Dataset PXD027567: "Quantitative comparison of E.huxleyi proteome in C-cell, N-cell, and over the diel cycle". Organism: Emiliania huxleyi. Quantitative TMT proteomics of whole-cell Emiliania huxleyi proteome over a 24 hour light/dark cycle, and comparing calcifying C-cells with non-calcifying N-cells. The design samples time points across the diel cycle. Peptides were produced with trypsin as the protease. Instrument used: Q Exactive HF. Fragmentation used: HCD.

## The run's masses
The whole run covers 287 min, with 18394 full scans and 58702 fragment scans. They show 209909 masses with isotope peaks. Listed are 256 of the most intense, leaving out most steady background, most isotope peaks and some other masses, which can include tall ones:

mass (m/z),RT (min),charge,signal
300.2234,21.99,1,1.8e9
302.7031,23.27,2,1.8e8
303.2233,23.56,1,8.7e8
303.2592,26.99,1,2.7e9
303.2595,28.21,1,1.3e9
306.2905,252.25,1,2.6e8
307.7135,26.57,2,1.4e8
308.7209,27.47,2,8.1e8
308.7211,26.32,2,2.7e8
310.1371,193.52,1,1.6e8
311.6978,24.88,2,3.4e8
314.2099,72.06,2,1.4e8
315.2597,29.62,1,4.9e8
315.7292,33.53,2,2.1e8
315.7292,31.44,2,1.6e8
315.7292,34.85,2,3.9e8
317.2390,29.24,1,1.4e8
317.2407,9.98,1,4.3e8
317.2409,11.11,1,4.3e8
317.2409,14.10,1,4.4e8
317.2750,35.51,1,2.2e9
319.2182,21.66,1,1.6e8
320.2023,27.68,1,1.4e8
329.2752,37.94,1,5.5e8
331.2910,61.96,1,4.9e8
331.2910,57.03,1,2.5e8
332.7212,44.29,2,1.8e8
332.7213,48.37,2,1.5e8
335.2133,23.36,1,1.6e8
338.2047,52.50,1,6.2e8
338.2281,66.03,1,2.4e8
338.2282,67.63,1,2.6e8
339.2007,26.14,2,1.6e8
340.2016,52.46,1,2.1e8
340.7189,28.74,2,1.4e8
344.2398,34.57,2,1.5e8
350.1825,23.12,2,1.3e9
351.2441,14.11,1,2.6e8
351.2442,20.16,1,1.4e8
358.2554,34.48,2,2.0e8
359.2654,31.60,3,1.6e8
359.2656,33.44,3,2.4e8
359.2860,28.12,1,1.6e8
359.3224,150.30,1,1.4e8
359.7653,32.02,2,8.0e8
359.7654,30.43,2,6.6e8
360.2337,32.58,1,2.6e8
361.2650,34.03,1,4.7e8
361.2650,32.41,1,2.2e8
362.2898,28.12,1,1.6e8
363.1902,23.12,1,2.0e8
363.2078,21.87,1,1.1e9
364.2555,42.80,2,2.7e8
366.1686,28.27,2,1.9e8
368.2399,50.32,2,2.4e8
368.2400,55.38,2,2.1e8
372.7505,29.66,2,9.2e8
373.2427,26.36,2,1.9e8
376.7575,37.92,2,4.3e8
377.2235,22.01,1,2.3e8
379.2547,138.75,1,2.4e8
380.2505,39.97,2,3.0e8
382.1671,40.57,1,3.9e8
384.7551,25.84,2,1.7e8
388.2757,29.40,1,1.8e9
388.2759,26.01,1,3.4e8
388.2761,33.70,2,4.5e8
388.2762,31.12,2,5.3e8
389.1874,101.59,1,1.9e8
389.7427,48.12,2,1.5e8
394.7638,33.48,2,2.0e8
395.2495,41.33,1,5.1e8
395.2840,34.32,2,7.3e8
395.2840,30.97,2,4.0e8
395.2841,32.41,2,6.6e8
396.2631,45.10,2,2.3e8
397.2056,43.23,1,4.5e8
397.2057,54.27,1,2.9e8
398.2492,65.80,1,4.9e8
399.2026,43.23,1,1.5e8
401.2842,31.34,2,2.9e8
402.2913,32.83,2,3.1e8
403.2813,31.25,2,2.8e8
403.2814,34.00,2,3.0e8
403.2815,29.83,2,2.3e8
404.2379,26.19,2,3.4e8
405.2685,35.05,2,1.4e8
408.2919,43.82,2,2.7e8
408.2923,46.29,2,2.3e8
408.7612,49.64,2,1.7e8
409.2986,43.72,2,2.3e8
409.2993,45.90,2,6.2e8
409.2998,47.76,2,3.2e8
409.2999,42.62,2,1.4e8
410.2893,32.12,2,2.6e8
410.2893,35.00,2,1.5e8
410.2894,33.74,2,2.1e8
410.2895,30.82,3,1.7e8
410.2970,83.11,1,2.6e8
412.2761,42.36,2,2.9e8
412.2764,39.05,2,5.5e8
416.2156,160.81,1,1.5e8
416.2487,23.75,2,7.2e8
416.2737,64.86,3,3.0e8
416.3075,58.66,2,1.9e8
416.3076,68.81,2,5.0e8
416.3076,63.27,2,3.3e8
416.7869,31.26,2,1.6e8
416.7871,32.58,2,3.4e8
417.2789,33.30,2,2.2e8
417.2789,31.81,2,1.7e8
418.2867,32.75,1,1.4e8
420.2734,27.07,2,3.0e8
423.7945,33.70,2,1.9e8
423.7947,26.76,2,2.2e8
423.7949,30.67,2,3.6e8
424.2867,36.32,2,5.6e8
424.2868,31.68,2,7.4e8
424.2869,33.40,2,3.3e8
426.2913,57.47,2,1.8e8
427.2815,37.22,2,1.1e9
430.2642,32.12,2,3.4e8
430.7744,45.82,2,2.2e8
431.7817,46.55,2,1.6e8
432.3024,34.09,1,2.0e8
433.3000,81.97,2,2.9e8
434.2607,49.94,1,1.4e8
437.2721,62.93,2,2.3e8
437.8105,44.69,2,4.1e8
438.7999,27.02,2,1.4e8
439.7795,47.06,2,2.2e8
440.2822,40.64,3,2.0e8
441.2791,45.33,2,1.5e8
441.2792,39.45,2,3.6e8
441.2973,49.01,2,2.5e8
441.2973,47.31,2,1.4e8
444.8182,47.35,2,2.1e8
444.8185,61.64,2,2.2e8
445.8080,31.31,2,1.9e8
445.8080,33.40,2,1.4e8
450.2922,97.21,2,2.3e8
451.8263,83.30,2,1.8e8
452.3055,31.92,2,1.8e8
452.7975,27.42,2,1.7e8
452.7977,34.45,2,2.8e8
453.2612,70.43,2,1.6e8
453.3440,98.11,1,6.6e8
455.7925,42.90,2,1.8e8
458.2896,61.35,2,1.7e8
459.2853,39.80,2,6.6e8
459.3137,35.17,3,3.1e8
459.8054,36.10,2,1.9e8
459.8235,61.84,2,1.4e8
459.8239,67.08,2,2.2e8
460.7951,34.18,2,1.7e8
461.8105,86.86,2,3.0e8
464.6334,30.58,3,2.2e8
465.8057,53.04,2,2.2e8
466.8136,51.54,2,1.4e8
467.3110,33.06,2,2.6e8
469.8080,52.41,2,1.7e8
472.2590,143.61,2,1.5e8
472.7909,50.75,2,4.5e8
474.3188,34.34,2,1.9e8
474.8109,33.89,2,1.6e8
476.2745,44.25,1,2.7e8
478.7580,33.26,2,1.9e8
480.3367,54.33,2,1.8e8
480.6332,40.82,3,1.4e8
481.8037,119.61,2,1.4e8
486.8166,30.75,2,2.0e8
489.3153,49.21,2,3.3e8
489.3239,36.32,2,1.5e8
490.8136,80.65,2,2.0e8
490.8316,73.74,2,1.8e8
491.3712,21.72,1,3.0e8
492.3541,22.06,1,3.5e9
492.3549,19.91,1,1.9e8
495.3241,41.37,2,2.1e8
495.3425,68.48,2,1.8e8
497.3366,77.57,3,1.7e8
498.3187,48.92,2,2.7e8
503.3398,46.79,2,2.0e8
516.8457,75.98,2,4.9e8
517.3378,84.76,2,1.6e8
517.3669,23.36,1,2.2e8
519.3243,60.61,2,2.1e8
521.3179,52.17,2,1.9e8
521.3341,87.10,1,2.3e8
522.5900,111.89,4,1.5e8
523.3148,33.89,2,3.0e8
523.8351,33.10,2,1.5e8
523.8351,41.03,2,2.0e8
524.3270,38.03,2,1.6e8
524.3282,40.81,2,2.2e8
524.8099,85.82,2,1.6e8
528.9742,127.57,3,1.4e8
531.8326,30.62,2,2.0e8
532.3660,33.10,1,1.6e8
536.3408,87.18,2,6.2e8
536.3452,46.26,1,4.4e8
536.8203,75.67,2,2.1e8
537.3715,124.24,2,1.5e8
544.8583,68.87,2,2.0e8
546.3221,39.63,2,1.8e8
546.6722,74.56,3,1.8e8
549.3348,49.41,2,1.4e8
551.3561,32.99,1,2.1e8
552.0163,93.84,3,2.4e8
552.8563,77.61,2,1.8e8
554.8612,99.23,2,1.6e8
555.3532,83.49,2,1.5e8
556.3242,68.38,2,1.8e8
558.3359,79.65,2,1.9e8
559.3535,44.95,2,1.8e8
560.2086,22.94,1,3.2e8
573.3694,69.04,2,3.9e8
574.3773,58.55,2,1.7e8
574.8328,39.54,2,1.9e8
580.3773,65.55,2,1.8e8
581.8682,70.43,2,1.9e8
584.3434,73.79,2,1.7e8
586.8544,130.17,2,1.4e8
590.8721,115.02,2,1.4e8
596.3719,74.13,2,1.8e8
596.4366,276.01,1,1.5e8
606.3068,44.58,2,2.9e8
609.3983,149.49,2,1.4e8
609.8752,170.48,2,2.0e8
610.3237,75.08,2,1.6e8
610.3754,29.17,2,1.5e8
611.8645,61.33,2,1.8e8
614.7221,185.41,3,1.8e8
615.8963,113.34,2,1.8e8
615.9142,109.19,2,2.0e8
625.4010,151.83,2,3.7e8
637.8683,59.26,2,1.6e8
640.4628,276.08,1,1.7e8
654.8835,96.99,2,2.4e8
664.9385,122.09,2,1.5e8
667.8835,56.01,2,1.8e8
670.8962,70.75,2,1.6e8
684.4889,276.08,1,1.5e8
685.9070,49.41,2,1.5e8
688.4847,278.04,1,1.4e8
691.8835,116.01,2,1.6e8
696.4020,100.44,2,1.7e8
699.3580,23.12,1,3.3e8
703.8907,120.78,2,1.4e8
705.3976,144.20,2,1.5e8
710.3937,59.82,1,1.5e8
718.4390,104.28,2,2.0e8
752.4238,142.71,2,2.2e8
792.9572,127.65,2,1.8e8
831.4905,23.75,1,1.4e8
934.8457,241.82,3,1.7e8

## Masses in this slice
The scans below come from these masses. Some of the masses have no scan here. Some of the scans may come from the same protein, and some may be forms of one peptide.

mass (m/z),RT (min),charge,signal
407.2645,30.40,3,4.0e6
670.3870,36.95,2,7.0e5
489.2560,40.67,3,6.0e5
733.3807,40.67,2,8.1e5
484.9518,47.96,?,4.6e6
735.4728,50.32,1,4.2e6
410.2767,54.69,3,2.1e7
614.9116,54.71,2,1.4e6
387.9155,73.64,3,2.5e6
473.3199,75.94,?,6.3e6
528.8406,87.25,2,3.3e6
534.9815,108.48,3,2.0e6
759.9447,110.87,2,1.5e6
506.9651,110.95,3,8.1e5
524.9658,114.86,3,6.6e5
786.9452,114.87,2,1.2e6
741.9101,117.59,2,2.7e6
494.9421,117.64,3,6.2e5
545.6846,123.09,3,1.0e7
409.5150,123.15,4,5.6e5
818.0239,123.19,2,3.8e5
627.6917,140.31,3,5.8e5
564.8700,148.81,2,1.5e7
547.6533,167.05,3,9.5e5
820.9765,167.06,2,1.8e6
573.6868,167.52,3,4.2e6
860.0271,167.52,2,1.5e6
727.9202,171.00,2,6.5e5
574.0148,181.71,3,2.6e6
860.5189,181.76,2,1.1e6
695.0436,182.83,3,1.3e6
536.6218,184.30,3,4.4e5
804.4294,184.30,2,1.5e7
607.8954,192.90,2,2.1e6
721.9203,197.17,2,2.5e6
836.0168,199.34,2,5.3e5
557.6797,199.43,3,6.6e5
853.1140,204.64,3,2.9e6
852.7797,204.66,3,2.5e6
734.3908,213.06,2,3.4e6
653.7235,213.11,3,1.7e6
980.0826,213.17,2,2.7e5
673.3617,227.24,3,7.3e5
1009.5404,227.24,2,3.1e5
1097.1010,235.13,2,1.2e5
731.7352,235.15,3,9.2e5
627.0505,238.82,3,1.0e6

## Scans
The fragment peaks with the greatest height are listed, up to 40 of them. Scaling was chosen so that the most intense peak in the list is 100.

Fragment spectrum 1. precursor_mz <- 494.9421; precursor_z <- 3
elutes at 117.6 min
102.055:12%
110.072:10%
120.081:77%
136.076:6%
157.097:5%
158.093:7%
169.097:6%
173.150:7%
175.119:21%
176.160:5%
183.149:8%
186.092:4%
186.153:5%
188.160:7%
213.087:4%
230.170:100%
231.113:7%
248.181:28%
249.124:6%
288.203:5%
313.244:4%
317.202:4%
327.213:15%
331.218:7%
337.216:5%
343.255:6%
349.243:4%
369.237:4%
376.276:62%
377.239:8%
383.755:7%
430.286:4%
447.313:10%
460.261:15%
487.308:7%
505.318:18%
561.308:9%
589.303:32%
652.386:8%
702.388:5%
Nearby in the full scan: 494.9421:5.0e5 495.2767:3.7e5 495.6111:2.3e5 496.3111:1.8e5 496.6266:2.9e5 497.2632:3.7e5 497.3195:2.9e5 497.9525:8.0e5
Peak annotations: {"whole tag": 230.170, "imm. F": 120.081, "y1": 376.276, "b3": 589.303, "y2": 505.318, "b2": 460.261, "imm. E": 102.055, "a3": 561.308, "y3": 652.386, "y2-H2O": 487.308, "b1": 331.218, "b4": 702.388}
Proposed peptide: [TMT6plex]-TEELEFEK[TMT6plex]
Confidence: 99%

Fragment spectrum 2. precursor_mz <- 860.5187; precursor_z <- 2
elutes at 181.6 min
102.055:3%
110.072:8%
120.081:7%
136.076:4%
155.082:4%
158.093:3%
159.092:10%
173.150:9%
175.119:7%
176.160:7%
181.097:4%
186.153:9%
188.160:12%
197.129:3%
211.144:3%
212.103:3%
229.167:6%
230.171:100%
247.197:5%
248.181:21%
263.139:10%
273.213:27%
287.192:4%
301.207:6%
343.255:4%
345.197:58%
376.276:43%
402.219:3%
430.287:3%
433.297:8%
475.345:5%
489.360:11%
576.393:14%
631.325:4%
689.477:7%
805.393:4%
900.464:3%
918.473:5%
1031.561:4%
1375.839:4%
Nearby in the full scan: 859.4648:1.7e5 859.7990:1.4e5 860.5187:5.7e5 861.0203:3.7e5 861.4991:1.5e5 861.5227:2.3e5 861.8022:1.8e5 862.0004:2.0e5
Peak annotations: {"whole tag": 230.171, "b1": 345.197, "y1": 376.276, "y3": 576.393, "y2": 489.360, "y4": 689.477, "b7": 918.473, "b8": 1031.561, "y11": 1375.839, "b4": 631.325, "b6": 805.393, "b2": 402.219, "b7-H2O": 900.464}
Proposed peptide: [TMT6plex]-N[Deamidated]GTQSSLLLSLK[TMT6plex]
Confidence: 99%

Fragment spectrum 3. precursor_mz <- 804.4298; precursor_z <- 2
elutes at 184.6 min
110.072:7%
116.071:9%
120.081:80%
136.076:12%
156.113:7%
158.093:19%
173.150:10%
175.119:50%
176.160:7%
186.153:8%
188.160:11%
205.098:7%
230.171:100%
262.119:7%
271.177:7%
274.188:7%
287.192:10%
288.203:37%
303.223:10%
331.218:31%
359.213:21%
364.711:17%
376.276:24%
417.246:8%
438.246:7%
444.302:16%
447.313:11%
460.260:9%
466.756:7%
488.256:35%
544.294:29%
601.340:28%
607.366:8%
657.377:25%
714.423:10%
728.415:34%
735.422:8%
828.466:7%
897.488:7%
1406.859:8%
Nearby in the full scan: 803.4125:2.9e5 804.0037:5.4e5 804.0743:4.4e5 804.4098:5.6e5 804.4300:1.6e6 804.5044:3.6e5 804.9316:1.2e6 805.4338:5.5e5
Peak annotations: {"whole tag": 230.171, "imm. F": 120.081, "y1": 175.119, "y2": 288.203, "b2": 488.256, "a1": 331.218, "b3": 601.340, "b1": 359.213, "y1-NH3": 158.093, "b4": 714.423, "a2": 460.260, "y3": 417.246, "b6-H2O": 897.488, "y2-NH3": 271.177, "b5": 828.466}
Proposed peptide: [TMT6plex]-EELINSFEELR
Confidence: 99%

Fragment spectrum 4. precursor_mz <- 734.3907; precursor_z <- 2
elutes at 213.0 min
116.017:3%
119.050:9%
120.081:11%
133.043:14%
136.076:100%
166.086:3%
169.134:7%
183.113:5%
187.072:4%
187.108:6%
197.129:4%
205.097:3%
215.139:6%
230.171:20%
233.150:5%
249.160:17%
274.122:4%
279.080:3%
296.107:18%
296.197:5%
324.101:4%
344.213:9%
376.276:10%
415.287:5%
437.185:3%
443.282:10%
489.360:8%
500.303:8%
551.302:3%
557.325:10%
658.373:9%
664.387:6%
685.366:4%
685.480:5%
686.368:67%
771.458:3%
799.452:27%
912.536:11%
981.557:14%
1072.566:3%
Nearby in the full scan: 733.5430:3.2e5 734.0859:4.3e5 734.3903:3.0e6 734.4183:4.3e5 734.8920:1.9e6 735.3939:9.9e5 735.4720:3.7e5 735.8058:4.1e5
Peak annotations: {"imm. Y": 136.076, "b5": 686.368, "b6": 799.452, "whole tag": 230.171, "internal-C[Carbamidomethyl]Y-CO": 296.107, "imm. C(cam)": 133.043, "b7": 912.536, "b2": 443.282, "b4": 557.325, "b1": 344.213, "a5": 658.373, "b3": 500.303, "y2-H2O": 215.139, "y2": 233.150, "a2": 415.287, "internal-C[Carbamidomethyl]Y": 324.101, "internal-GE": 187.072, "internal-LC[Carbamidomethyl]": 274.122, "a6": 771.458, "b8": 1072.566, "internal-LC[Carbamidomethyl]Y": 437.185}
Proposed peptide: [TMT6plex]-NVGGEILC[Carbamidomethyl]YIT
Confidence: 99%

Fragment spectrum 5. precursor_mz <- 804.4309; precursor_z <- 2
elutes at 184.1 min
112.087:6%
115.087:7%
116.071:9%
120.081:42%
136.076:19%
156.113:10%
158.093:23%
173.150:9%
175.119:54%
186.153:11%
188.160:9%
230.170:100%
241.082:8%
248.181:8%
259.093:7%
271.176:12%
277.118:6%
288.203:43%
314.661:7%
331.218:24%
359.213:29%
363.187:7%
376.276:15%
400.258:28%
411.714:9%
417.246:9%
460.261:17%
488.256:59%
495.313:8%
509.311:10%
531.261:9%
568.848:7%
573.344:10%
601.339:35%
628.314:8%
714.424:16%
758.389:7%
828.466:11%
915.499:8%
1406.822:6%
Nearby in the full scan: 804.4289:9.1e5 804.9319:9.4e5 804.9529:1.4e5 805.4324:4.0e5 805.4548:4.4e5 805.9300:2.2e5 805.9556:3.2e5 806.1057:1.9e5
The same precursor as scan 3. Shared peaks include that scan's b1, b2, b3, b4, b5, y1, y2 and y3.
Peak annotations: {"whole tag": 230.170, "b2": 488.256, "y1": 175.119, "y2": 288.203, "imm. F": 120.081, "b3": 601.339, "b1": 359.213, "a1": 331.218, "y1-NH3": 158.093, "a2": 460.261, "b4": 714.424, "y2-NH3": 271.176, "b5": 828.466, "a3": 573.344, "y3": 417.246, "b6": 915.499, "internal-EE-H2O": 241.082, "internal-EE": 259.093, "internal-FE": 277.118, "imm. R-NH3": 112.087}
Proposed peptide: [TMT6plex]-EELINSFEELR
Confidence: 99%

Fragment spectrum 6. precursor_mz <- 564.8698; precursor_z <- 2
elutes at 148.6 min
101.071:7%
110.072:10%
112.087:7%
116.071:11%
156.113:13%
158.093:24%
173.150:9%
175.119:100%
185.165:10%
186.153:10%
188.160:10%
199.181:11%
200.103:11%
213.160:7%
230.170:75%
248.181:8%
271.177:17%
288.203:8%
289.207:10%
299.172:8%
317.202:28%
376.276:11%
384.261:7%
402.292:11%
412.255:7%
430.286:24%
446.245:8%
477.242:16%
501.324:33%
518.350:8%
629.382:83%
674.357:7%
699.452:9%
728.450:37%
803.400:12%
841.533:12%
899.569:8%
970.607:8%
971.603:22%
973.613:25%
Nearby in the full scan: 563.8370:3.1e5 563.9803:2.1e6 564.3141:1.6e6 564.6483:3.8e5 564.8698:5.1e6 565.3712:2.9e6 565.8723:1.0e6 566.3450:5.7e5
Peak annotations: {"y1": 175.119, "b4": 629.382, "whole tag": 230.170, "b5": 728.450, "b3": 501.324, "b1": 317.202, "y1-NH3": 158.093, "b2": 430.286, "y2-NH3": 271.177, "b6": 841.533, "a2": 402.292, "internal-AQ": 200.103, "internal-VL-CO": 185.165, "a1": 289.207, "y6": 699.452, "y2": 288.203, "internal-AQV": 299.172, "internal-IAQV": 412.255, "internal-VL": 213.160, "imm. Q": 101.071, "imm. R-NH3": 112.087, "y3-NH3": 384.261}
Proposed peptide: [TMT6plex]-SIAQVLLR
Confidence: 99%

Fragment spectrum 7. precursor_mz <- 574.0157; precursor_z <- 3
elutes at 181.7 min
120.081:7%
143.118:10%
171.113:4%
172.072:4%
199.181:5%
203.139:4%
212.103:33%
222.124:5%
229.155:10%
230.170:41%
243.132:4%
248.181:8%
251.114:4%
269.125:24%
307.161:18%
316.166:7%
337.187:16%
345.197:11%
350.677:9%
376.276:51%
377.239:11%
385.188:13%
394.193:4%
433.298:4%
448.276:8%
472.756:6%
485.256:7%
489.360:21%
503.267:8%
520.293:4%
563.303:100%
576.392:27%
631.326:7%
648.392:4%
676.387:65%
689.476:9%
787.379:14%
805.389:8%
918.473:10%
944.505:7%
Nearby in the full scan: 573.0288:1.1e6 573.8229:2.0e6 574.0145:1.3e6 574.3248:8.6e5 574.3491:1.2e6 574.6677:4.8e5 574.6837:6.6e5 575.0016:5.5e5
Same neutral mass as scan 2, at another charge and at about the same time. Recurring here: scan 2's b1, b4, b6, b7, y1, y2, y3 and y4.
Peak annotations: {"y1": 376.276, "whole tag": 230.170, "y3": 576.392, "y2": 489.360, "b6-H2O": 787.379, "b2-NH3": 385.188, "b1": 345.197, "b7": 918.473, "y4": 689.476, "b6": 805.389, "b3": 503.267, "b4": 631.326, "b3-H2O": 485.256}
Proposed peptide: [TMT6plex]-N[Deamidated]GTQSSLLLSLK[TMT6plex]
Confidence: 99%

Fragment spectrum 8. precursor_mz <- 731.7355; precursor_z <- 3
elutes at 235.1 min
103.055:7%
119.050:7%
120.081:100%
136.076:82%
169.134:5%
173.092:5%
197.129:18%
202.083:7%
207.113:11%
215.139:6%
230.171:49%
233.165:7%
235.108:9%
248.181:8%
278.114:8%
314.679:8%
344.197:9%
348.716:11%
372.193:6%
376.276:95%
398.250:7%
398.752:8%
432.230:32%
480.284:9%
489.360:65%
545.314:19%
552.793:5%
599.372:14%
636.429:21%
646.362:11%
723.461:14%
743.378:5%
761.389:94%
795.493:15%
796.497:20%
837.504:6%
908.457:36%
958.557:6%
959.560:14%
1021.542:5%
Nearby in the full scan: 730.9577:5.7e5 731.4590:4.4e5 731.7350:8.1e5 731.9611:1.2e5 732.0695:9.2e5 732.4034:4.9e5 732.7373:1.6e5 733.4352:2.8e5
Peak annotations: {"imm. F": 120.081, "y1": 376.276, "b5": 761.389, "imm. Y": 136.076, "y2": 489.360, "whole tag": 230.171, "b6": 908.457, "b2": 432.230, "y3": 636.429, "b3": 545.314, "internal-IT-H2O": 197.129, "y4": 723.461, "internal-AY-CO": 207.113, "b4": 646.362, "internal-AY": 235.108, "internal-YN": 278.114, "internal-NS": 202.083, "y5": 837.504, "internal-IT": 215.139, "internal-TA": 173.092, "b7": 1021.542, "b5-H2O": 743.378}
Proposed peptide: [TMT6plex]-SDITDFITAYNSFLK[TMT6plex]
Confidence: 99%

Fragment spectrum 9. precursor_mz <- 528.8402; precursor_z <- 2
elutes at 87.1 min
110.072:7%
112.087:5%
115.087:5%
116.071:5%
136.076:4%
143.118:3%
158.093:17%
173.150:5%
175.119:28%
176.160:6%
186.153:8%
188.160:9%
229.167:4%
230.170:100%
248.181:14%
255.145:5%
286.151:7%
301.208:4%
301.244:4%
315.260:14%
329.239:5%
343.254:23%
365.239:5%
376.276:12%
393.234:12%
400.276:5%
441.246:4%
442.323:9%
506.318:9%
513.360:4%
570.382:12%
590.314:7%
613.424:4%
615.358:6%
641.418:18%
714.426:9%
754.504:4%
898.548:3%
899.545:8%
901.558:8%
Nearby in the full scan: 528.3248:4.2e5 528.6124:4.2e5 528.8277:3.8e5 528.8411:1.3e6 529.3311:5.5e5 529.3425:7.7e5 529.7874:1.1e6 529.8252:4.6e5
Peak annotations: {"whole tag": 230.170, "y1": 175.119, "b1": 343.254, "b5": 641.418, "y1-NH3": 158.093, "a1": 315.260, "b4": 570.382, "b2": 442.323, "y8": 714.426, "y3-NH3": 286.151, "y7": 615.358, "imm. R-NH3": 112.087, "b3": 513.360, "a5": 613.424, "b6": 754.504}
Proposed peptide: [TMT6plex]-LVAGALGAR
Confidence: 95%

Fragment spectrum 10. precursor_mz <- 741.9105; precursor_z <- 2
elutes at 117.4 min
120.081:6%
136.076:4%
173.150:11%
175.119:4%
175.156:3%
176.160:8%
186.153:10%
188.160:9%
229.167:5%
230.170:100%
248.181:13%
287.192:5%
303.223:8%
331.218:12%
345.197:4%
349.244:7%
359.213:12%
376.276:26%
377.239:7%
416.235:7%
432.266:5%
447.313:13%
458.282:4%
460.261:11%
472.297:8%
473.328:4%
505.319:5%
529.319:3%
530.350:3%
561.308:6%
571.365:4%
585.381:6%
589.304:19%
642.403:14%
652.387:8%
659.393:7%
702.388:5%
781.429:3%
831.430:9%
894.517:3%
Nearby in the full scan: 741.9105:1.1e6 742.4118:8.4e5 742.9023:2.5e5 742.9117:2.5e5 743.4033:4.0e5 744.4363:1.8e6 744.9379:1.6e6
Same neutral mass as scan 1, in a different charge state and at about the same time. Shared peaks include scan 1's b1, b2, b3, b4, y1, y2 and y3.
Peak annotations: {"whole tag": 230.170, "y1": 376.276, "b3": 589.304, "b1": 331.218, "b2": 460.261, "b5": 831.430, "y3": 652.387, "a1": 303.223, "a3": 561.308, "imm. F": 120.081, "b4": 702.388, "a2": 432.266, "y2": 505.319, "y4": 781.429, "y5": 894.517}
Proposed peptide: [TMT6plex]-TEELEFEK[TMT6plex]
Confidence: 99%

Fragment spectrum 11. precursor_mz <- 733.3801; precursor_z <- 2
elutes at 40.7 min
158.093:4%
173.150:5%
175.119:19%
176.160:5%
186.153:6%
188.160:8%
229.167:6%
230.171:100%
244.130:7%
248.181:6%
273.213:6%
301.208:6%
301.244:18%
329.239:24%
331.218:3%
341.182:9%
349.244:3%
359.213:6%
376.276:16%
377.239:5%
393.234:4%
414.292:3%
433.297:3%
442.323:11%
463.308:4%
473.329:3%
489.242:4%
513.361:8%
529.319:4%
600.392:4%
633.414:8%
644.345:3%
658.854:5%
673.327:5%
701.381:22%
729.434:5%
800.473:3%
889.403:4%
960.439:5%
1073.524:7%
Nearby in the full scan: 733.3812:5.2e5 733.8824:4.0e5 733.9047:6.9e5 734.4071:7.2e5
Peak annotations: {"whole tag": 230.171, "b1": 329.239, "parent-CH4SO(2+)": 701.381, "y1": 175.119, "a1": 301.244, "b2": 442.323, "b3": 513.361, "y10-CH4SO": 1073.524, "b5": 729.434, "y9-CH4SO": 960.439, "y6-CH4SO": 673.327, "b4": 600.392, "y1-NH3": 158.093, "y8-CH4SO": 889.403, "b6": 800.473}
Proposed peptide: [TMT6plex]-VLASEASM[Oxidation]QER
Confidence: 90%

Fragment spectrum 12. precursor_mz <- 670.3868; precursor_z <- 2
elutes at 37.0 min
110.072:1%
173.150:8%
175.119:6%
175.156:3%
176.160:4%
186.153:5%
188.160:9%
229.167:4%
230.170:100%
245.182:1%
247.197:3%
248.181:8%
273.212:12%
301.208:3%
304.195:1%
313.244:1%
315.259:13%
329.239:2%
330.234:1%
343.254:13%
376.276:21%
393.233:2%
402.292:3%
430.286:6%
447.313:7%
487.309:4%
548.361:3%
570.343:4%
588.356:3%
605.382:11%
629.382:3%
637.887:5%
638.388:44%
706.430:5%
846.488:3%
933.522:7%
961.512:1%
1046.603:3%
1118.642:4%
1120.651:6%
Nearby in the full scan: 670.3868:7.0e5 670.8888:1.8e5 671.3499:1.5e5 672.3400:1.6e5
Peak annotations: {"whole tag": 230.170, "parent-CH4SO(2+)": 638.388, "y1": 376.276, "b1": 343.254, "a1": 315.259, "y4": 605.382, "y2": 447.313, "y8-CH4SO": 933.522, "b2": 430.286, "y5": 706.430, "b3": 487.309, "b4-CH4SO": 570.343, "y4-NH3": 588.356, "a2": 402.292, "y3": 548.361, "y7-CH4SO": 846.488}
Proposed peptide: [TMT6plex]-LSGM[Oxidation]TGTAK[TMT6plex]
Confidence: 99%

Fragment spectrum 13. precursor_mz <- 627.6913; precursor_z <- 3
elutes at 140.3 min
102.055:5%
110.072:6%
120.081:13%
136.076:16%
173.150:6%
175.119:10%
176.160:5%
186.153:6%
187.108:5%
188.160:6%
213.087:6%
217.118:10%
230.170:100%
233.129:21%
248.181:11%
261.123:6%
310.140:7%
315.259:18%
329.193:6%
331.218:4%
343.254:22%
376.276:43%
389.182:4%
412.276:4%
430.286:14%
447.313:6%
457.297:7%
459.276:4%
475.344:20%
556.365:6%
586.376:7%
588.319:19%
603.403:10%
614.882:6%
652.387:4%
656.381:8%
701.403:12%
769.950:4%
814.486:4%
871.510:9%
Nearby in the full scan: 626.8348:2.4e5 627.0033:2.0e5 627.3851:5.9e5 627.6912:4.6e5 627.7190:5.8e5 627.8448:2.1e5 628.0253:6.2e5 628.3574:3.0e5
Peak annotations: {"whole tag": 230.170, "y1": 376.276, "y2": 475.344, "b3": 588.319, "imm. Y": 136.076, "b4": 701.403, "y3": 603.403, "b6": 871.510, "y3-NH3": 586.376, "imm. E": 102.055, "internal-PYQ": 389.182, "b1": 331.218, "b2": 459.276, "b5": 814.486}
Proposed peptide: [TMT6plex]-TQELLGM[Oxidation]PYQVK[TMT6plex]
Confidence: 99%

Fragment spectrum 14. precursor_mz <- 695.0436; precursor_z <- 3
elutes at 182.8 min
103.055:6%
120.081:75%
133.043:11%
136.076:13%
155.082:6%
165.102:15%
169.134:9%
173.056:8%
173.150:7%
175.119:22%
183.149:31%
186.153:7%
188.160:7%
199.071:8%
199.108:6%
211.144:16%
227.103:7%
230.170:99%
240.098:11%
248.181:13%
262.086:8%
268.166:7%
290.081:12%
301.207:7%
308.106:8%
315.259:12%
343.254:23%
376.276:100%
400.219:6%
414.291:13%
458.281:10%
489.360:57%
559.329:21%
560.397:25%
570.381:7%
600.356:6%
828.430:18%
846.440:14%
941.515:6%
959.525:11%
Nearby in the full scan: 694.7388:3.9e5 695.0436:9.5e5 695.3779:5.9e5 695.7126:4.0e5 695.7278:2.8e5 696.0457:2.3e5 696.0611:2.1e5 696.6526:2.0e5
Peak annotations: {"y1": 376.276, "whole tag": 230.170, "imm. F": 120.081, "y2": 489.360, "y3": 560.397, "b1": 343.254, "b3": 559.329, "b6-H2O": 828.430, "b6": 846.440, "internal-C[Carbamidomethyl]E": 290.081, "a1": 315.259, "b7": 959.525, "imm. C(cam)": 133.043, "internal-FC[Carbamidomethyl]": 308.106, "internal-C[Carbamidomethyl]E-CO": 262.086, "b7-H2O": 941.515}
Proposed peptide: [TMT6plex]-LTDEGTLFC[Carbamidomethyl]EQALK[TMT6plex]
Confidence: 99%

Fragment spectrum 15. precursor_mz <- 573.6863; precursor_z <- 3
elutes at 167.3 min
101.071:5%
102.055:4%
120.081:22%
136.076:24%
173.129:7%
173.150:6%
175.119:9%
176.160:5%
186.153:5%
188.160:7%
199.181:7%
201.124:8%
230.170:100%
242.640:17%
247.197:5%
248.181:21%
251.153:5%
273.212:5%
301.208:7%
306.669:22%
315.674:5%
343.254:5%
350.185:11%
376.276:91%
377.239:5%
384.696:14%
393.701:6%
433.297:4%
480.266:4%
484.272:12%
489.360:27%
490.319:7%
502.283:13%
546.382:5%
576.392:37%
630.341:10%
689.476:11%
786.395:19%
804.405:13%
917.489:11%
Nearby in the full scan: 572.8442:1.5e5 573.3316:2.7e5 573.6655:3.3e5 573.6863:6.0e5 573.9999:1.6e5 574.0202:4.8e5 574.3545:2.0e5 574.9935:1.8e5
Against scan 2, the neutral mass is about 0.99 Da lighter. The peaks in common include that scan's y1, y2, y3 and y4. Moved by the same mass: that scan's b4 to 630.341, b6 to 804.405, b7 to 917.489.
Peak annotations: {"whole tag": 230.170, "y1": 376.276, "y3": 576.392, "y2": 489.360, "b6-H2O": 786.395, "b3": 502.283, "b6": 804.405, "b3-H2O": 484.272, "y4": 689.476, "b7": 917.489, "b4": 630.341, "internal-SL": 201.124, "internal-SL-CO": 173.129, "imm. Q": 101.071}
Proposed peptide: [TMT6plex]-NGTQSSLLLSLK[TMT6plex]
Confidence: 99%

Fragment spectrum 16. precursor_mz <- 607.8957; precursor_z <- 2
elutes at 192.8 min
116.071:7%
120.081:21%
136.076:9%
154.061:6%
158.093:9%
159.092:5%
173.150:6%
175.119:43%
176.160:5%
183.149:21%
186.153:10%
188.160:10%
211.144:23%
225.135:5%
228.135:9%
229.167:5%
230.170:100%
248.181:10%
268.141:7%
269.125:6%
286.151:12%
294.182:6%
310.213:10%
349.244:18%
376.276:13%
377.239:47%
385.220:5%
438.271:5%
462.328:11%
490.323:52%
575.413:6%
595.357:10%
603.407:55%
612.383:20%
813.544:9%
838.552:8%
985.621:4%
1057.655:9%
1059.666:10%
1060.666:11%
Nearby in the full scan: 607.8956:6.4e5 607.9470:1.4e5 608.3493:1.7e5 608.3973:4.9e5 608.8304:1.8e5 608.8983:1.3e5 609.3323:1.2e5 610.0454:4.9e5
Peak annotations: {"whole tag": 230.170, "b3": 603.407, "b2": 490.323, "b1": 377.239, "y1": 175.119, "internal-IP": 211.144, "internal-IP-CO": 183.149, "imm. F": 120.081, "y5": 612.383, "a1": 349.244, "y2-NH3": 286.151, "a2": 462.328, "internal-PLV": 310.213, "y5-NH3": 595.357, "y1-NH3": 158.093, "b5": 813.544, "internal-VQ": 228.135, "y7": 838.552, "a3": 575.413, "internal-PLVQ": 438.271, "y3-NH3": 385.220}
Proposed peptide: [TMT6plex]-FLIPLVQR
Confidence: 99%

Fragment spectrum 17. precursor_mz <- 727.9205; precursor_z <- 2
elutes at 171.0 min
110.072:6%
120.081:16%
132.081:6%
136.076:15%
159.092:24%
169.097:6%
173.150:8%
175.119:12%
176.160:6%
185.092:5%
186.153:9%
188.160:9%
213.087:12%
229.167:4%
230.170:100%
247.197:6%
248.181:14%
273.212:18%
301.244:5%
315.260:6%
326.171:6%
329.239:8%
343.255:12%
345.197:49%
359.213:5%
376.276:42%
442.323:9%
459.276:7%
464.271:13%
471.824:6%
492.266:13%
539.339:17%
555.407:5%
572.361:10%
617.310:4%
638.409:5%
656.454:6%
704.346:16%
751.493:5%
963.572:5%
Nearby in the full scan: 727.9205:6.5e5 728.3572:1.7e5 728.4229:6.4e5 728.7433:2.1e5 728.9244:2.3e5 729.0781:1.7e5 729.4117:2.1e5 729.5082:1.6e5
Peak annotations: {"whole tag": 230.170, "b1": 345.197, "y1": 376.276, "y2": 539.339, "b4": 704.346, "imm. F": 120.081, "imm. Y": 136.076, "a2": 464.271, "b2": 492.266, "internal-PDL": 326.171, "y6": 963.572, "y3": 638.409, "y4": 751.493}
Proposed peptide: [TMT6plex]-DFPDLVYK[TMT6plex]
Confidence: 99%

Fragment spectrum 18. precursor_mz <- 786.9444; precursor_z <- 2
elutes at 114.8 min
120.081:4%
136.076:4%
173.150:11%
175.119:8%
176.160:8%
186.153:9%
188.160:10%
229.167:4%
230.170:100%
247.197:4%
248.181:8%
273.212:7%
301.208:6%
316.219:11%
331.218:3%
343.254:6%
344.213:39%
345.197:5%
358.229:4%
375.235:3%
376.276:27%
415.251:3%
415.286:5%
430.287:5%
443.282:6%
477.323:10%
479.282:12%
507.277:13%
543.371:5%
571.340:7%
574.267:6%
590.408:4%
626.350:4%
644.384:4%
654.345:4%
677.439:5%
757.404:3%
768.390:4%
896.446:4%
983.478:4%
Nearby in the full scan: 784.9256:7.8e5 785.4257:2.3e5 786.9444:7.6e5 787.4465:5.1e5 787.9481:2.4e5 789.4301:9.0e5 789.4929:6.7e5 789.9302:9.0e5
Peak annotations: {"whole tag": 230.170, "b1": 344.213, "y1": 376.276, "b2": 507.277, "a2": 479.282, "a1": 316.219, "y2": 477.323, "y4": 677.439, "y3": 590.408, "imm. F": 120.081, "b6": 983.478, "b3": 654.345, "b4": 768.390, "imm. Y": 136.076, "b5": 896.446, "a3": 626.350}
Proposed peptide: [TMT6plex]-NYFNQSLTK[TMT6plex]
Confidence: 99%

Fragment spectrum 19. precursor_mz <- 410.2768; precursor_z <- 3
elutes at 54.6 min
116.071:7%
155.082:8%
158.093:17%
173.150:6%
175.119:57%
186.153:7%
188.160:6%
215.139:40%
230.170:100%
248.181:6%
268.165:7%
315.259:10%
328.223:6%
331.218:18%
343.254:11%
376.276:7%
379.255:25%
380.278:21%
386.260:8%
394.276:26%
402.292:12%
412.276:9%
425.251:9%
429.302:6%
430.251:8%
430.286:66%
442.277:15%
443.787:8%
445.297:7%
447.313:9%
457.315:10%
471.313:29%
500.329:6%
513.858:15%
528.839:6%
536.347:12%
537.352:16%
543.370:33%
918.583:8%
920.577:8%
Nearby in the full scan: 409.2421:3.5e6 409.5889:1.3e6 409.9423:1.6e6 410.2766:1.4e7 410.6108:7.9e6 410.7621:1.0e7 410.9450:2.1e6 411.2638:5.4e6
Peak annotations: {"whole tag": 230.170, "b2": 430.286, "y1": 175.119, "b5(2+)": 471.313, "b3(2+)": 394.276, "y1-NH3": 158.093, "y4": 442.277, "a2": 402.292, "b1": 343.254, "a1": 315.259, "b2-H2O": 412.276, "y4-NH3": 425.251, "y6(2+)": 443.787, "internal-PGL": 268.165}
Proposed peptide: [TMT6plex]-ISK[TMT6plex]PGLR
Confidence: 98%

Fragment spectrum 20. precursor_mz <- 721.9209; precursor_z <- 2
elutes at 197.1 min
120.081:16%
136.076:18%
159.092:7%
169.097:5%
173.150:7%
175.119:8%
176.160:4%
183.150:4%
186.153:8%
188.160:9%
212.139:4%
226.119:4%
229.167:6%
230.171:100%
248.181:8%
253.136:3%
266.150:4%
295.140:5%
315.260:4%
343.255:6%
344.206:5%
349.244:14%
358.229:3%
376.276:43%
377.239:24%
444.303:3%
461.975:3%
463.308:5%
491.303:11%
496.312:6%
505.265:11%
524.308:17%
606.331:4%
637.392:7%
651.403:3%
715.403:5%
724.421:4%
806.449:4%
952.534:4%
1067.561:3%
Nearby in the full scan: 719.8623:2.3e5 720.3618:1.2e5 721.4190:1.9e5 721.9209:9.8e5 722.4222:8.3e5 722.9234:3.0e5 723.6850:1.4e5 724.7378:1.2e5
Peak annotations: {"whole tag": 230.171, "y1": 376.276, "b1": 377.239, "b2": 524.308, "imm. F": 120.081, "a1": 349.244, "y2": 491.303, "b3": 637.392, "a2": 496.312, "y3": 606.331, "b6": 952.534, "b4": 724.421, "y5": 806.449, "b7": 1067.561}
Proposed peptide: [TMT6plex]-FFLSLDDK[TMT6plex]
Confidence: 99%

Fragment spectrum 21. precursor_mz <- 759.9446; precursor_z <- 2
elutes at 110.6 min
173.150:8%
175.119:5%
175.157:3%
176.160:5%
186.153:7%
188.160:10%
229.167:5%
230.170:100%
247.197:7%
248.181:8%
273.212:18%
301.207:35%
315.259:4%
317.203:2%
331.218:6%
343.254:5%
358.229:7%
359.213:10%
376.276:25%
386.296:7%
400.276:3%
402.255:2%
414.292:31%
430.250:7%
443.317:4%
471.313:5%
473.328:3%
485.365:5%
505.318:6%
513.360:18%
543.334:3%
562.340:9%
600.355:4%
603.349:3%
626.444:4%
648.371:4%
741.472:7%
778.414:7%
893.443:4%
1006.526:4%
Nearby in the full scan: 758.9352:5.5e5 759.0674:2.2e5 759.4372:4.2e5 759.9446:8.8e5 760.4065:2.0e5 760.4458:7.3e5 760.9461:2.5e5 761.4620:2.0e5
Peak annotations: {"whole tag": 230.170, "b1": 301.207, "b2": 414.292, "y1": 376.276, "b3": 513.360, "a1": 273.212, "y3": 562.340, "b5": 741.472, "y5": 778.414, "a2": 386.296, "y2": 505.318, "a3": 485.365, "y7": 1006.526, "b4": 626.444, "y6": 893.443}
Proposed peptide: [TMT6plex]-ALVLDSEGEK[TMT6plex]
Confidence: 99%

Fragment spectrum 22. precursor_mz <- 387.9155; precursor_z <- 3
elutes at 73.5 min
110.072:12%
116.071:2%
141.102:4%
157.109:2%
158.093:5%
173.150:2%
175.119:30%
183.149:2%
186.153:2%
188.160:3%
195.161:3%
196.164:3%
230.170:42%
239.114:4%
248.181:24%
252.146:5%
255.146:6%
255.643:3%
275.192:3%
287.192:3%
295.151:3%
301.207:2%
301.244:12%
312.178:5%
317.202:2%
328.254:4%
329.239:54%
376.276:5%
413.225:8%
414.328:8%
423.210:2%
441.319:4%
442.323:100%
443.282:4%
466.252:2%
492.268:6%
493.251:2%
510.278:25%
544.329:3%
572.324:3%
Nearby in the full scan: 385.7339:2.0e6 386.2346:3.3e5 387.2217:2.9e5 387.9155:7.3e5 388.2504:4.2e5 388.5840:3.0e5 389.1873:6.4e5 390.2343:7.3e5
Peak annotations: {"b2": 442.323, "b1": 329.239, "whole tag": 230.170, "y1": 175.119, "y4": 510.278, "a1": 301.244, "imm. H": 110.072, "a2": 414.328, "y3": 413.225, "y4-H2O": 492.268, "y2": 312.178, "y1-NH3": 158.093, "internal-TH": 239.114, "y4(2+)": 255.643, "y2-NH3": 295.151, "y4-NH3": 493.251, "y1-H2O": 157.109}
Proposed peptide: [TMT6plex]-VIPIPTHR
Confidence: 99%

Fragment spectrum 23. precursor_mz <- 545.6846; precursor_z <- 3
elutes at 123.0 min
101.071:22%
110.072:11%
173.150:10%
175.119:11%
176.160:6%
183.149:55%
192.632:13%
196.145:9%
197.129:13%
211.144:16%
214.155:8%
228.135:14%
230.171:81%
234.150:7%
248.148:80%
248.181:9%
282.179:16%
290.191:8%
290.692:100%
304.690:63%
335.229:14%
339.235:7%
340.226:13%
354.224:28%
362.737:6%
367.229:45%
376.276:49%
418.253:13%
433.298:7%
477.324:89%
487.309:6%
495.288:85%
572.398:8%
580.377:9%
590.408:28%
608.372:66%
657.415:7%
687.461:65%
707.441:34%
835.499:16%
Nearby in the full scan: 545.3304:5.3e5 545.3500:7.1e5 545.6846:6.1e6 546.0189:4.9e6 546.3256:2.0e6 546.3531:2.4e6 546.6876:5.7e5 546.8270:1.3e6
Peak annotations: {"y2": 477.324, "b2": 495.288, "whole tag": 230.171, "b2(2+)": 248.148, "b3": 608.372, "y4": 687.461, "b3(2+)": 304.690, "internal-IP-CO": 183.149, "y1": 376.276, "b1": 367.229, "b4": 707.441, "y3": 590.408, "b4(2+)": 354.224, "imm. Q": 101.071, "internal-IP": 211.144, "b5": 835.499, "internal-VQ": 228.135, "y4-H2O(2+)": 335.229, "b5(2+)": 418.253, "imm. H": 110.072, "a3": 580.377, "y3-H2O": 572.398, "a1": 339.235}
Proposed peptide: [TMT6plex]-HQIVQIPLTK[TMT6plex]
Confidence: 99%

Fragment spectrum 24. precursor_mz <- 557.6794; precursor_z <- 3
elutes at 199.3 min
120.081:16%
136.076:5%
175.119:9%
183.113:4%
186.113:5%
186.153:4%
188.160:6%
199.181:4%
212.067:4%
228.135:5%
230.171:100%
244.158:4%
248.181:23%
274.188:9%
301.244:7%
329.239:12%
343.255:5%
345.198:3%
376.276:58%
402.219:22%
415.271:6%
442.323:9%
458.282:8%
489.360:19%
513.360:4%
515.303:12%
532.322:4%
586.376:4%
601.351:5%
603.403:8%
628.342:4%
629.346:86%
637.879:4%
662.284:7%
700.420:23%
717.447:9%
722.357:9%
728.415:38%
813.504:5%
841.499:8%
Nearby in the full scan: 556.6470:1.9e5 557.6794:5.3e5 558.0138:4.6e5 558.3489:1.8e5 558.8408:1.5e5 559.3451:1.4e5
Peak annotations: {"whole tag": 230.171, "b4": 629.346, "y1": 376.276, "b5": 728.415, "y4-NH3": 700.420, "b2": 402.219, "y2": 489.360, "b3": 515.303, "y4": 717.447, "y3": 603.403, "b6": 841.499, "a4": 601.351, "internal-IN": 228.135, "y5-NH3": 813.504, "y3-NH3": 586.376}
Proposed peptide: [TMT6plex]-GDINVLLNNLK[TMT6plex]
Confidence: 99%

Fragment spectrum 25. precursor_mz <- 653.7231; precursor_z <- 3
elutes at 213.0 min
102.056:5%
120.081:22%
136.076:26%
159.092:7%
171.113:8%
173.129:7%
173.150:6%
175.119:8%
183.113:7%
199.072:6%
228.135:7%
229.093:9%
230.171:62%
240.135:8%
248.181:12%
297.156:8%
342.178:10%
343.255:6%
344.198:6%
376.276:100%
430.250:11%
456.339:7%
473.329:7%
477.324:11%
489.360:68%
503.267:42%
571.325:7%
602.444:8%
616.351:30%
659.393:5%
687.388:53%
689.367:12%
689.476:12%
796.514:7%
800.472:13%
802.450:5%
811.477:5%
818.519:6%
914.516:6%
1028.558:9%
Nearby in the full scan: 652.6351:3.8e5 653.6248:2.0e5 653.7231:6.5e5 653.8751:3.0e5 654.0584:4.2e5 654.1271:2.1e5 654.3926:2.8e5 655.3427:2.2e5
Peak annotations: {"y1": 376.276, "y2": 489.360, "whole tag": 230.171, "b5": 687.388, "b3": 503.267, "b4": 616.351, "b6": 800.472, "y4": 689.476, "internal-LGGN": 342.178, "b9": 1028.558, "internal-GGN": 229.093, "y3": 602.444, "internal-LG": 171.113, "internal-NL": 228.135, "y5": 818.519, "b8": 914.516, "a5": 659.393, "imm. E": 102.056}
Proposed peptide: [TMT6plex]-GTDIALGGNLESLLK[TMT6plex]
Confidence: 99%

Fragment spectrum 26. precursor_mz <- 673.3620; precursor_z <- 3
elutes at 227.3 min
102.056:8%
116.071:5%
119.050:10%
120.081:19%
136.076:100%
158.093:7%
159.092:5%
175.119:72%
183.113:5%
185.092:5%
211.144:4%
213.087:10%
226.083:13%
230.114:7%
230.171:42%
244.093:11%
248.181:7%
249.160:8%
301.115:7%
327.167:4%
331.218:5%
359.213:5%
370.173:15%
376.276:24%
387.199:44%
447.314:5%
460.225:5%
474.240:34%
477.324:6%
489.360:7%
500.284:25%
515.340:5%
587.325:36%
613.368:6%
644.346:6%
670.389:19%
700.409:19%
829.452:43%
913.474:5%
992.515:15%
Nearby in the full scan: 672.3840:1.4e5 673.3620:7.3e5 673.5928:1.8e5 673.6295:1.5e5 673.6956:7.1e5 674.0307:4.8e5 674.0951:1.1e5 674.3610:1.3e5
Peak annotations: {"imm. Y": 136.076, "y1": 175.119, "y3": 387.199, "b5": 829.452, "whole tag": 230.171, "b3": 587.325, "b2": 474.240, "y4": 500.284, "b4": 700.409, "y6": 670.389, "y3-NH3": 370.173, "b6": 992.515, "internal-NE-H2O": 226.083, "internal-NE": 244.093, "internal-PD": 213.087, "imm. E": 102.056, "internal-NEG": 301.115, "y1-NH3": 158.093, "y5": 613.368, "b1": 359.213, "a1": 331.218, "y8": 913.474, "internal-PD-CO": 185.092, "internal-IP": 211.144}
Proposed peptide: [TMT6plex]-EDLLEYLNEGIIPDR
Confidence: 99%

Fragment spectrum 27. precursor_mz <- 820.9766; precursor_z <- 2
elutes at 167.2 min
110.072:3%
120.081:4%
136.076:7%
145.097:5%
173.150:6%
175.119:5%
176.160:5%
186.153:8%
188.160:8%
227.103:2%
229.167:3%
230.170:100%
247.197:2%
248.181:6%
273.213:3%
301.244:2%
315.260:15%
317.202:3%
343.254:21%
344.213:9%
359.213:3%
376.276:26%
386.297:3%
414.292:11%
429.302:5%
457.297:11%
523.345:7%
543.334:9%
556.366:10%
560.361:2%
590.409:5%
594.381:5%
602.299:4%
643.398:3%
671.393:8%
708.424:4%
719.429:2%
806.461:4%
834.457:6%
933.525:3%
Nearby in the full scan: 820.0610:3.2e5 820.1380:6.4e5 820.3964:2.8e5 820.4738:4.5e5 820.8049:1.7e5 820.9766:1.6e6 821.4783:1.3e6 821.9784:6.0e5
Peak annotations: {"whole tag": 230.170, "y1": 376.276, "b1": 343.254, "a1": 315.260, "b2": 414.292, "b3": 543.334, "b4": 671.393, "y2": 523.345, "imm. Y": 136.076, "b5": 834.457, "y3": 594.381, "y4": 708.424, "imm. F": 120.081, "a5": 806.461, "a2": 386.297, "b6": 933.525, "a4": 643.398}
Proposed peptide: [TMT6plex]-LAEQYVNAFK[TMT6plex]
Confidence: 99%

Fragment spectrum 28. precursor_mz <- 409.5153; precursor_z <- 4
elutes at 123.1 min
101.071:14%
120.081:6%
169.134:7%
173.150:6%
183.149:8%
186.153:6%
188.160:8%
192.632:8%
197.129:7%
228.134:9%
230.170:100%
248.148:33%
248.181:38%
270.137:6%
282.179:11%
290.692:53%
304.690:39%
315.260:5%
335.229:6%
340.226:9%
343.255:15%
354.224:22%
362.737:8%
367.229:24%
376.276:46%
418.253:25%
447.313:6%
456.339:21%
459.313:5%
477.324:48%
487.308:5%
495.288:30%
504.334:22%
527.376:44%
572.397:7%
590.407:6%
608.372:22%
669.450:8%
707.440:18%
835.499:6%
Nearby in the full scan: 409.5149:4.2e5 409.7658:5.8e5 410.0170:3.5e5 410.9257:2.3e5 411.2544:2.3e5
Same neutral mass as scan 23, in a different charge state and at about the same time. Recurring here: scan 23's b3(2+), b4, b4(2+), b5, b5(2+), y1, y2 and y3.
Peak annotations: {"whole tag": 230.170, "y2": 477.324, "y1": 376.276, "b3(2+)": 304.690, "b2(2+)": 248.148, "b2": 495.288, "b5(2+)": 418.253, "b1": 367.229, "b4(2+)": 354.224, "b3": 608.372, "b4": 707.440, "imm. Q": 101.071, "internal-VQ": 228.134, "y4-H2O": 669.450, "y3-H2O": 572.397, "y4-H2O(2+)": 335.229, "b5": 835.499, "y3": 590.407, "y2-H2O": 459.313}
Proposed peptide: [TMT6plex]-HQIVQIPLTK[TMT6plex]
Confidence: 99%

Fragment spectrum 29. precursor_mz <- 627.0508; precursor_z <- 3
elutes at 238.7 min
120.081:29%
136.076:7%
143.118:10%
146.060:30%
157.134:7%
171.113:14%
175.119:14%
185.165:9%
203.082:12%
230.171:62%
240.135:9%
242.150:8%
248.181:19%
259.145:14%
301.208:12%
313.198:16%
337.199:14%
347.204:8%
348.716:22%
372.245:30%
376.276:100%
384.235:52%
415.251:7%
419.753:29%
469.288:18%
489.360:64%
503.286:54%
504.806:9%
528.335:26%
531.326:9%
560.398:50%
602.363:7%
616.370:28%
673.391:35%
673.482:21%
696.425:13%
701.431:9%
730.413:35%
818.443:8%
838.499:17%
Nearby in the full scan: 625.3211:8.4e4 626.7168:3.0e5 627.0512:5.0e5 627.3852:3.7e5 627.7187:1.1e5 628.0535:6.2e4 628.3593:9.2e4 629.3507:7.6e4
Peak annotations: {"whole tag": 230.171, "b3": 528.335, "b7": 838.499, "y1": 175.119, "b5": 696.425, "y7": 701.431, "y5": 531.326, "y3": 347.204, "b2": 415.251, "y6": 602.363}
Proposed peptide: [TMT6plex]-NALPAAAVAVAVAALATR
Confidence: 90%

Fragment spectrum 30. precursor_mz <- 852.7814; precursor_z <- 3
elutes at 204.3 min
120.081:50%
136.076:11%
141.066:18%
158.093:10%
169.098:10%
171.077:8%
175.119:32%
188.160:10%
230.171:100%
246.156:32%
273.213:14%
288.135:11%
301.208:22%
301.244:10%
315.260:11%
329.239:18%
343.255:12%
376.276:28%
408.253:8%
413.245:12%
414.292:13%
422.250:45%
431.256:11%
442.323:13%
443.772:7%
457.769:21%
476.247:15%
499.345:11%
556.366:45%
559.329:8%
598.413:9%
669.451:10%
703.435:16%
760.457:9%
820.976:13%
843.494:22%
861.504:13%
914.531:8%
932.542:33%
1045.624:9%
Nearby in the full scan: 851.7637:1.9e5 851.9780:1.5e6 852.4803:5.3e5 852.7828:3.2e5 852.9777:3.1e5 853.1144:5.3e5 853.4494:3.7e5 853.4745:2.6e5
Peak annotations: {"whole tag": 230.171, "imm. F": 120.081, "b4": 556.366, "b8": 932.542, "y2": 246.156, "y1": 175.119, "b7-H2O": 843.494, "b1": 329.239, "b5": 703.435, "y4": 476.247, "b2": 442.323, "b7": 861.504, "b3": 499.345, "a1": 301.244, "y1-NH3": 158.093, "b6": 760.457, "b9": 1045.624, "b8-H2O": 914.531}
Proposed peptide: [TMT6plex]-VLGGFGTAIISTSNGLM[Oxidation]TDTEAR
Confidence: 99%

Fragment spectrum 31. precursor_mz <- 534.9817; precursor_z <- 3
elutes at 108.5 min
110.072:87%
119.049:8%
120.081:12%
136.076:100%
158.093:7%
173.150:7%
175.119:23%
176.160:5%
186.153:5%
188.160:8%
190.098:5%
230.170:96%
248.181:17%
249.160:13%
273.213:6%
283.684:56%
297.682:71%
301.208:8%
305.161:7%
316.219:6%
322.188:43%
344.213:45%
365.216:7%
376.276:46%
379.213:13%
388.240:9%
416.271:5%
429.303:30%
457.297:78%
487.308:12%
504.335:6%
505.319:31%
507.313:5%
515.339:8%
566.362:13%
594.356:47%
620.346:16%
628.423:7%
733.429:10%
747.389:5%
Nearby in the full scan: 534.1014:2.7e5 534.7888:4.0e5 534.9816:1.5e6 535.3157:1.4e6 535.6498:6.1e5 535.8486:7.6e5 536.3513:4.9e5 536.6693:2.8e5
Peak annotations: {"imm. Y": 136.076, "whole tag": 230.170, "imm. H": 110.072, "b2": 457.297, "b3(2+)": 297.682, "b3": 594.356, "y1": 376.276, "b1": 344.213, "y2": 505.319, "a2": 429.303, "y3": 620.346, "b4(2+)": 379.213, "a3": 566.362, "y2-H2O": 487.308, "y4": 733.429, "a1": 316.219}
Proposed peptide: [TMT6plex]-NIHYIIDEK[TMT6plex]
Confidence: 99%

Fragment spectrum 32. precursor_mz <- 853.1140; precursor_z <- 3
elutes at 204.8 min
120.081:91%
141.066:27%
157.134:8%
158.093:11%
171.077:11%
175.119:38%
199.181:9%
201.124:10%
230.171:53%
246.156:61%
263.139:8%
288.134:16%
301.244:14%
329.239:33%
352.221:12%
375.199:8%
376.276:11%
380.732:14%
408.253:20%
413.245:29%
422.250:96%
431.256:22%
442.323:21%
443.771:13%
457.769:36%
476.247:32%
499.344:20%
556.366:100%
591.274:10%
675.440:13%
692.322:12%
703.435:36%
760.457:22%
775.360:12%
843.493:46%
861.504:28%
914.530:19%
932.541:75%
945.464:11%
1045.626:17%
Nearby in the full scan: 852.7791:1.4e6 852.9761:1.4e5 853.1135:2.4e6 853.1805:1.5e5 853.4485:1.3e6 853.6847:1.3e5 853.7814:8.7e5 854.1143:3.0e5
Peak annotations: {"b4": 556.366, "imm. F": 120.081, "b8": 932.541, "y2": 246.156, "whole tag": 230.171, "b7-H2O": 843.493, "y1": 175.119, "b5": 703.435, "b1": 329.239, "y4": 476.247, "b7": 861.504, "b6": 760.457, "b2": 442.323, "b3": 499.344, "b8-H2O": 914.530, "b9": 1045.626, "a1": 301.244, "a5": 675.440, "y6": 692.322, "y7-CH4SO": 775.360, "y9-CH4SO": 945.464, "y1-NH3": 158.093, "internal-IS": 201.124, "y5": 591.274, "y3": 375.199}
Proposed peptide: [TMT6plex]-VLGGFGTAIISTSNGLM[Oxidation]TDTEAR selected as M+1
Confidence: 99%

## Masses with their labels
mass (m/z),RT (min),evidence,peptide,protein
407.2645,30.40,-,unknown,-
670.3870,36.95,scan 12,[TMT6plex]-LSGM[Oxidation]TGTAK[TMT6plex],secA
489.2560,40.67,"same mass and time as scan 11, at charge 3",[TMT6plex]-VLASEASM[Oxidation]QER,Band 7 domain-containing protein (A0A7S3TDS7)
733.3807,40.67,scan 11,[TMT6plex]-VLASEASM[Oxidation]QER,Band 7 domain-containing protein (A0A7S3TDS7)
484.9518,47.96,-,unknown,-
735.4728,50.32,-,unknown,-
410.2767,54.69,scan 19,[TMT6plex]-ISK[TMT6plex]PGLR,rps8
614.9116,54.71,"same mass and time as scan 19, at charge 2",[TMT6plex]-ISK[TMT6plex]PGLR,rps8
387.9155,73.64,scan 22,[TMT6plex]-VIPIPTHR,secA
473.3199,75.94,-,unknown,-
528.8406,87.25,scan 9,[TMT6plex]-LVAGALGAR,Band 7 domain-containing protein (A0A7S3TDS7)
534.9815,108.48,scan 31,[TMT6plex]-NIHYIIDEK[TMT6plex],secA
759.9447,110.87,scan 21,[TMT6plex]-ALVLDSEGEK[TMT6plex],Band 7 domain-containing protein (A0A7S3TDS7)
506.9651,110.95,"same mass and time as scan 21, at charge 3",[TMT6plex]-ALVLDSEGEK[TMT6plex],Band 7 domain-containing protein (A0A7S3TDS7)
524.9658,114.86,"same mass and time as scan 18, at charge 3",[TMT6plex]-NYFNQSLTK[TMT6plex],secA
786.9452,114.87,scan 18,[TMT6plex]-NYFNQSLTK[TMT6plex],secA
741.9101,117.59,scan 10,[TMT6plex]-TEELEFEK[TMT6plex],secA
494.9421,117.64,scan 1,[TMT6plex]-TEELEFEK[TMT6plex],secA
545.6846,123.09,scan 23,[TMT6plex]-HQIVQIPLTK[TMT6plex],rps8
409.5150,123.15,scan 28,[TMT6plex]-HQIVQIPLTK[TMT6plex],rps8
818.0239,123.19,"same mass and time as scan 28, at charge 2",[TMT6plex]-HQIVQIPLTK[TMT6plex],rps8
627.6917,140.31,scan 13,[TMT6plex]-TQELLGM[Oxidation]PYQVK[TMT6plex],secA
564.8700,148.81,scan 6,[TMT6plex]-SIAQVLLR,rps8
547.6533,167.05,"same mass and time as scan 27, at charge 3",[TMT6plex]-LAEQYVNAFK[TMT6plex],Band 7 domain-containing protein (A0A7S3TDS7)
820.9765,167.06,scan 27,[TMT6plex]-LAEQYVNAFK[TMT6plex],Band 7 domain-containing protein (A0A7S3TDS7)
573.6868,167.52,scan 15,[TMT6plex]-NGTQSSLLLSLK[TMT6plex],rps8
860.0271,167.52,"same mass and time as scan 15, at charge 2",[TMT6plex]-NGTQSSLLLSLK[TMT6plex],rps8
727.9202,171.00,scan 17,[TMT6plex]-DFPDLVYK[TMT6plex],secA
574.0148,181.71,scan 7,[TMT6plex]-N[Deamidated]GTQSSLLLSLK[TMT6plex],rps8
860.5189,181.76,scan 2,[TMT6plex]-N[Deamidated]GTQSSLLLSLK[TMT6plex],rps8
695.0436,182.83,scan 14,[TMT6plex]-LTDEGTLFC[Carbamidomethyl]EQALK[TMT6plex],secA
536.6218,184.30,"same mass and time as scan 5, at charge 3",[TMT6plex]-EELINSFEELR,rps8
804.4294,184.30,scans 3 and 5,[TMT6plex]-EELINSFEELR,rps8
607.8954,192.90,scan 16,[TMT6plex]-FLIPLVQR,Band 7 domain-containing protein (A0A7S3TDS7)
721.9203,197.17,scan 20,[TMT6plex]-FFLSLDDK[TMT6plex],secA
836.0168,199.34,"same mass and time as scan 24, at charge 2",[TMT6plex]-GDINVLLNNLK[TMT6plex],secA
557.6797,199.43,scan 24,[TMT6plex]-GDINVLLNNLK[TMT6plex],secA
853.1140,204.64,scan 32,[TMT6plex]-VLGGFGTAIISTSNGLM[Oxidation]TDTEAR selected as M+1,rps8
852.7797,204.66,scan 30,[TMT6plex]-VLGGFGTAIISTSNGLM[Oxidation]TDTEAR,rps8
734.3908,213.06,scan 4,[TMT6plex]-NVGGEILC[Carbamidomethyl]YIT,rps8
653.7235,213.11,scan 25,[TMT6plex]-GTDIALGGNLESLLK[TMT6plex],secA
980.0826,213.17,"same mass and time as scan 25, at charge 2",[TMT6plex]-GTDIALGGNLESLLK[TMT6plex],secA
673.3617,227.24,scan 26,[TMT6plex]-EDLLEYLNEGIIPDR,secA
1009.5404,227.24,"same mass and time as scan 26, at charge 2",[TMT6plex]-EDLLEYLNEGIIPDR,secA
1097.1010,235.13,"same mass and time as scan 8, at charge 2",[TMT6plex]-SDITDFITAYNSFLK[TMT6plex],secA
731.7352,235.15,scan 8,[TMT6plex]-SDITDFITAYNSFLK[TMT6plex],secA
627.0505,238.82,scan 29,[TMT6plex]-NALPAAAVAVAVAALATR,Squalene synthase (R1D6M7)

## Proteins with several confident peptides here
- Scans 1, 8, 10, 12, 13, 14, 17, 18, 20, 22, 24, 25, 26 and 31: 13 peptides of Protein translocase subunit SecA (secA, Q4G377). These scans cover residues 8-16, 245-253, 259-272, 365-381, 387-394, 400-407, 490-504, 554-583, 634-641, 755-766 and 772-782 of its 881 residues.
- Scans 2, 3, 4, 5, 6, 7, 15, 19, 23, 28, 30 and 32: 7 peptides of Small ribosomal subunit protein uS8c (rps8, Q4G354). These scans cover residues 21-30, 34-64, 80-86, 97-119 and 122-132 of its 132 residues.
- Scans 9, 11, 16, 21 and 27: 5 peptides of Band 7 domain-containing protein (EHUX00137_LOCUS35874, A0A7S3TDS7). These scans cover residues 74-81, 211-220, 235-245, 269-277 and 287-296 of its 393 residues.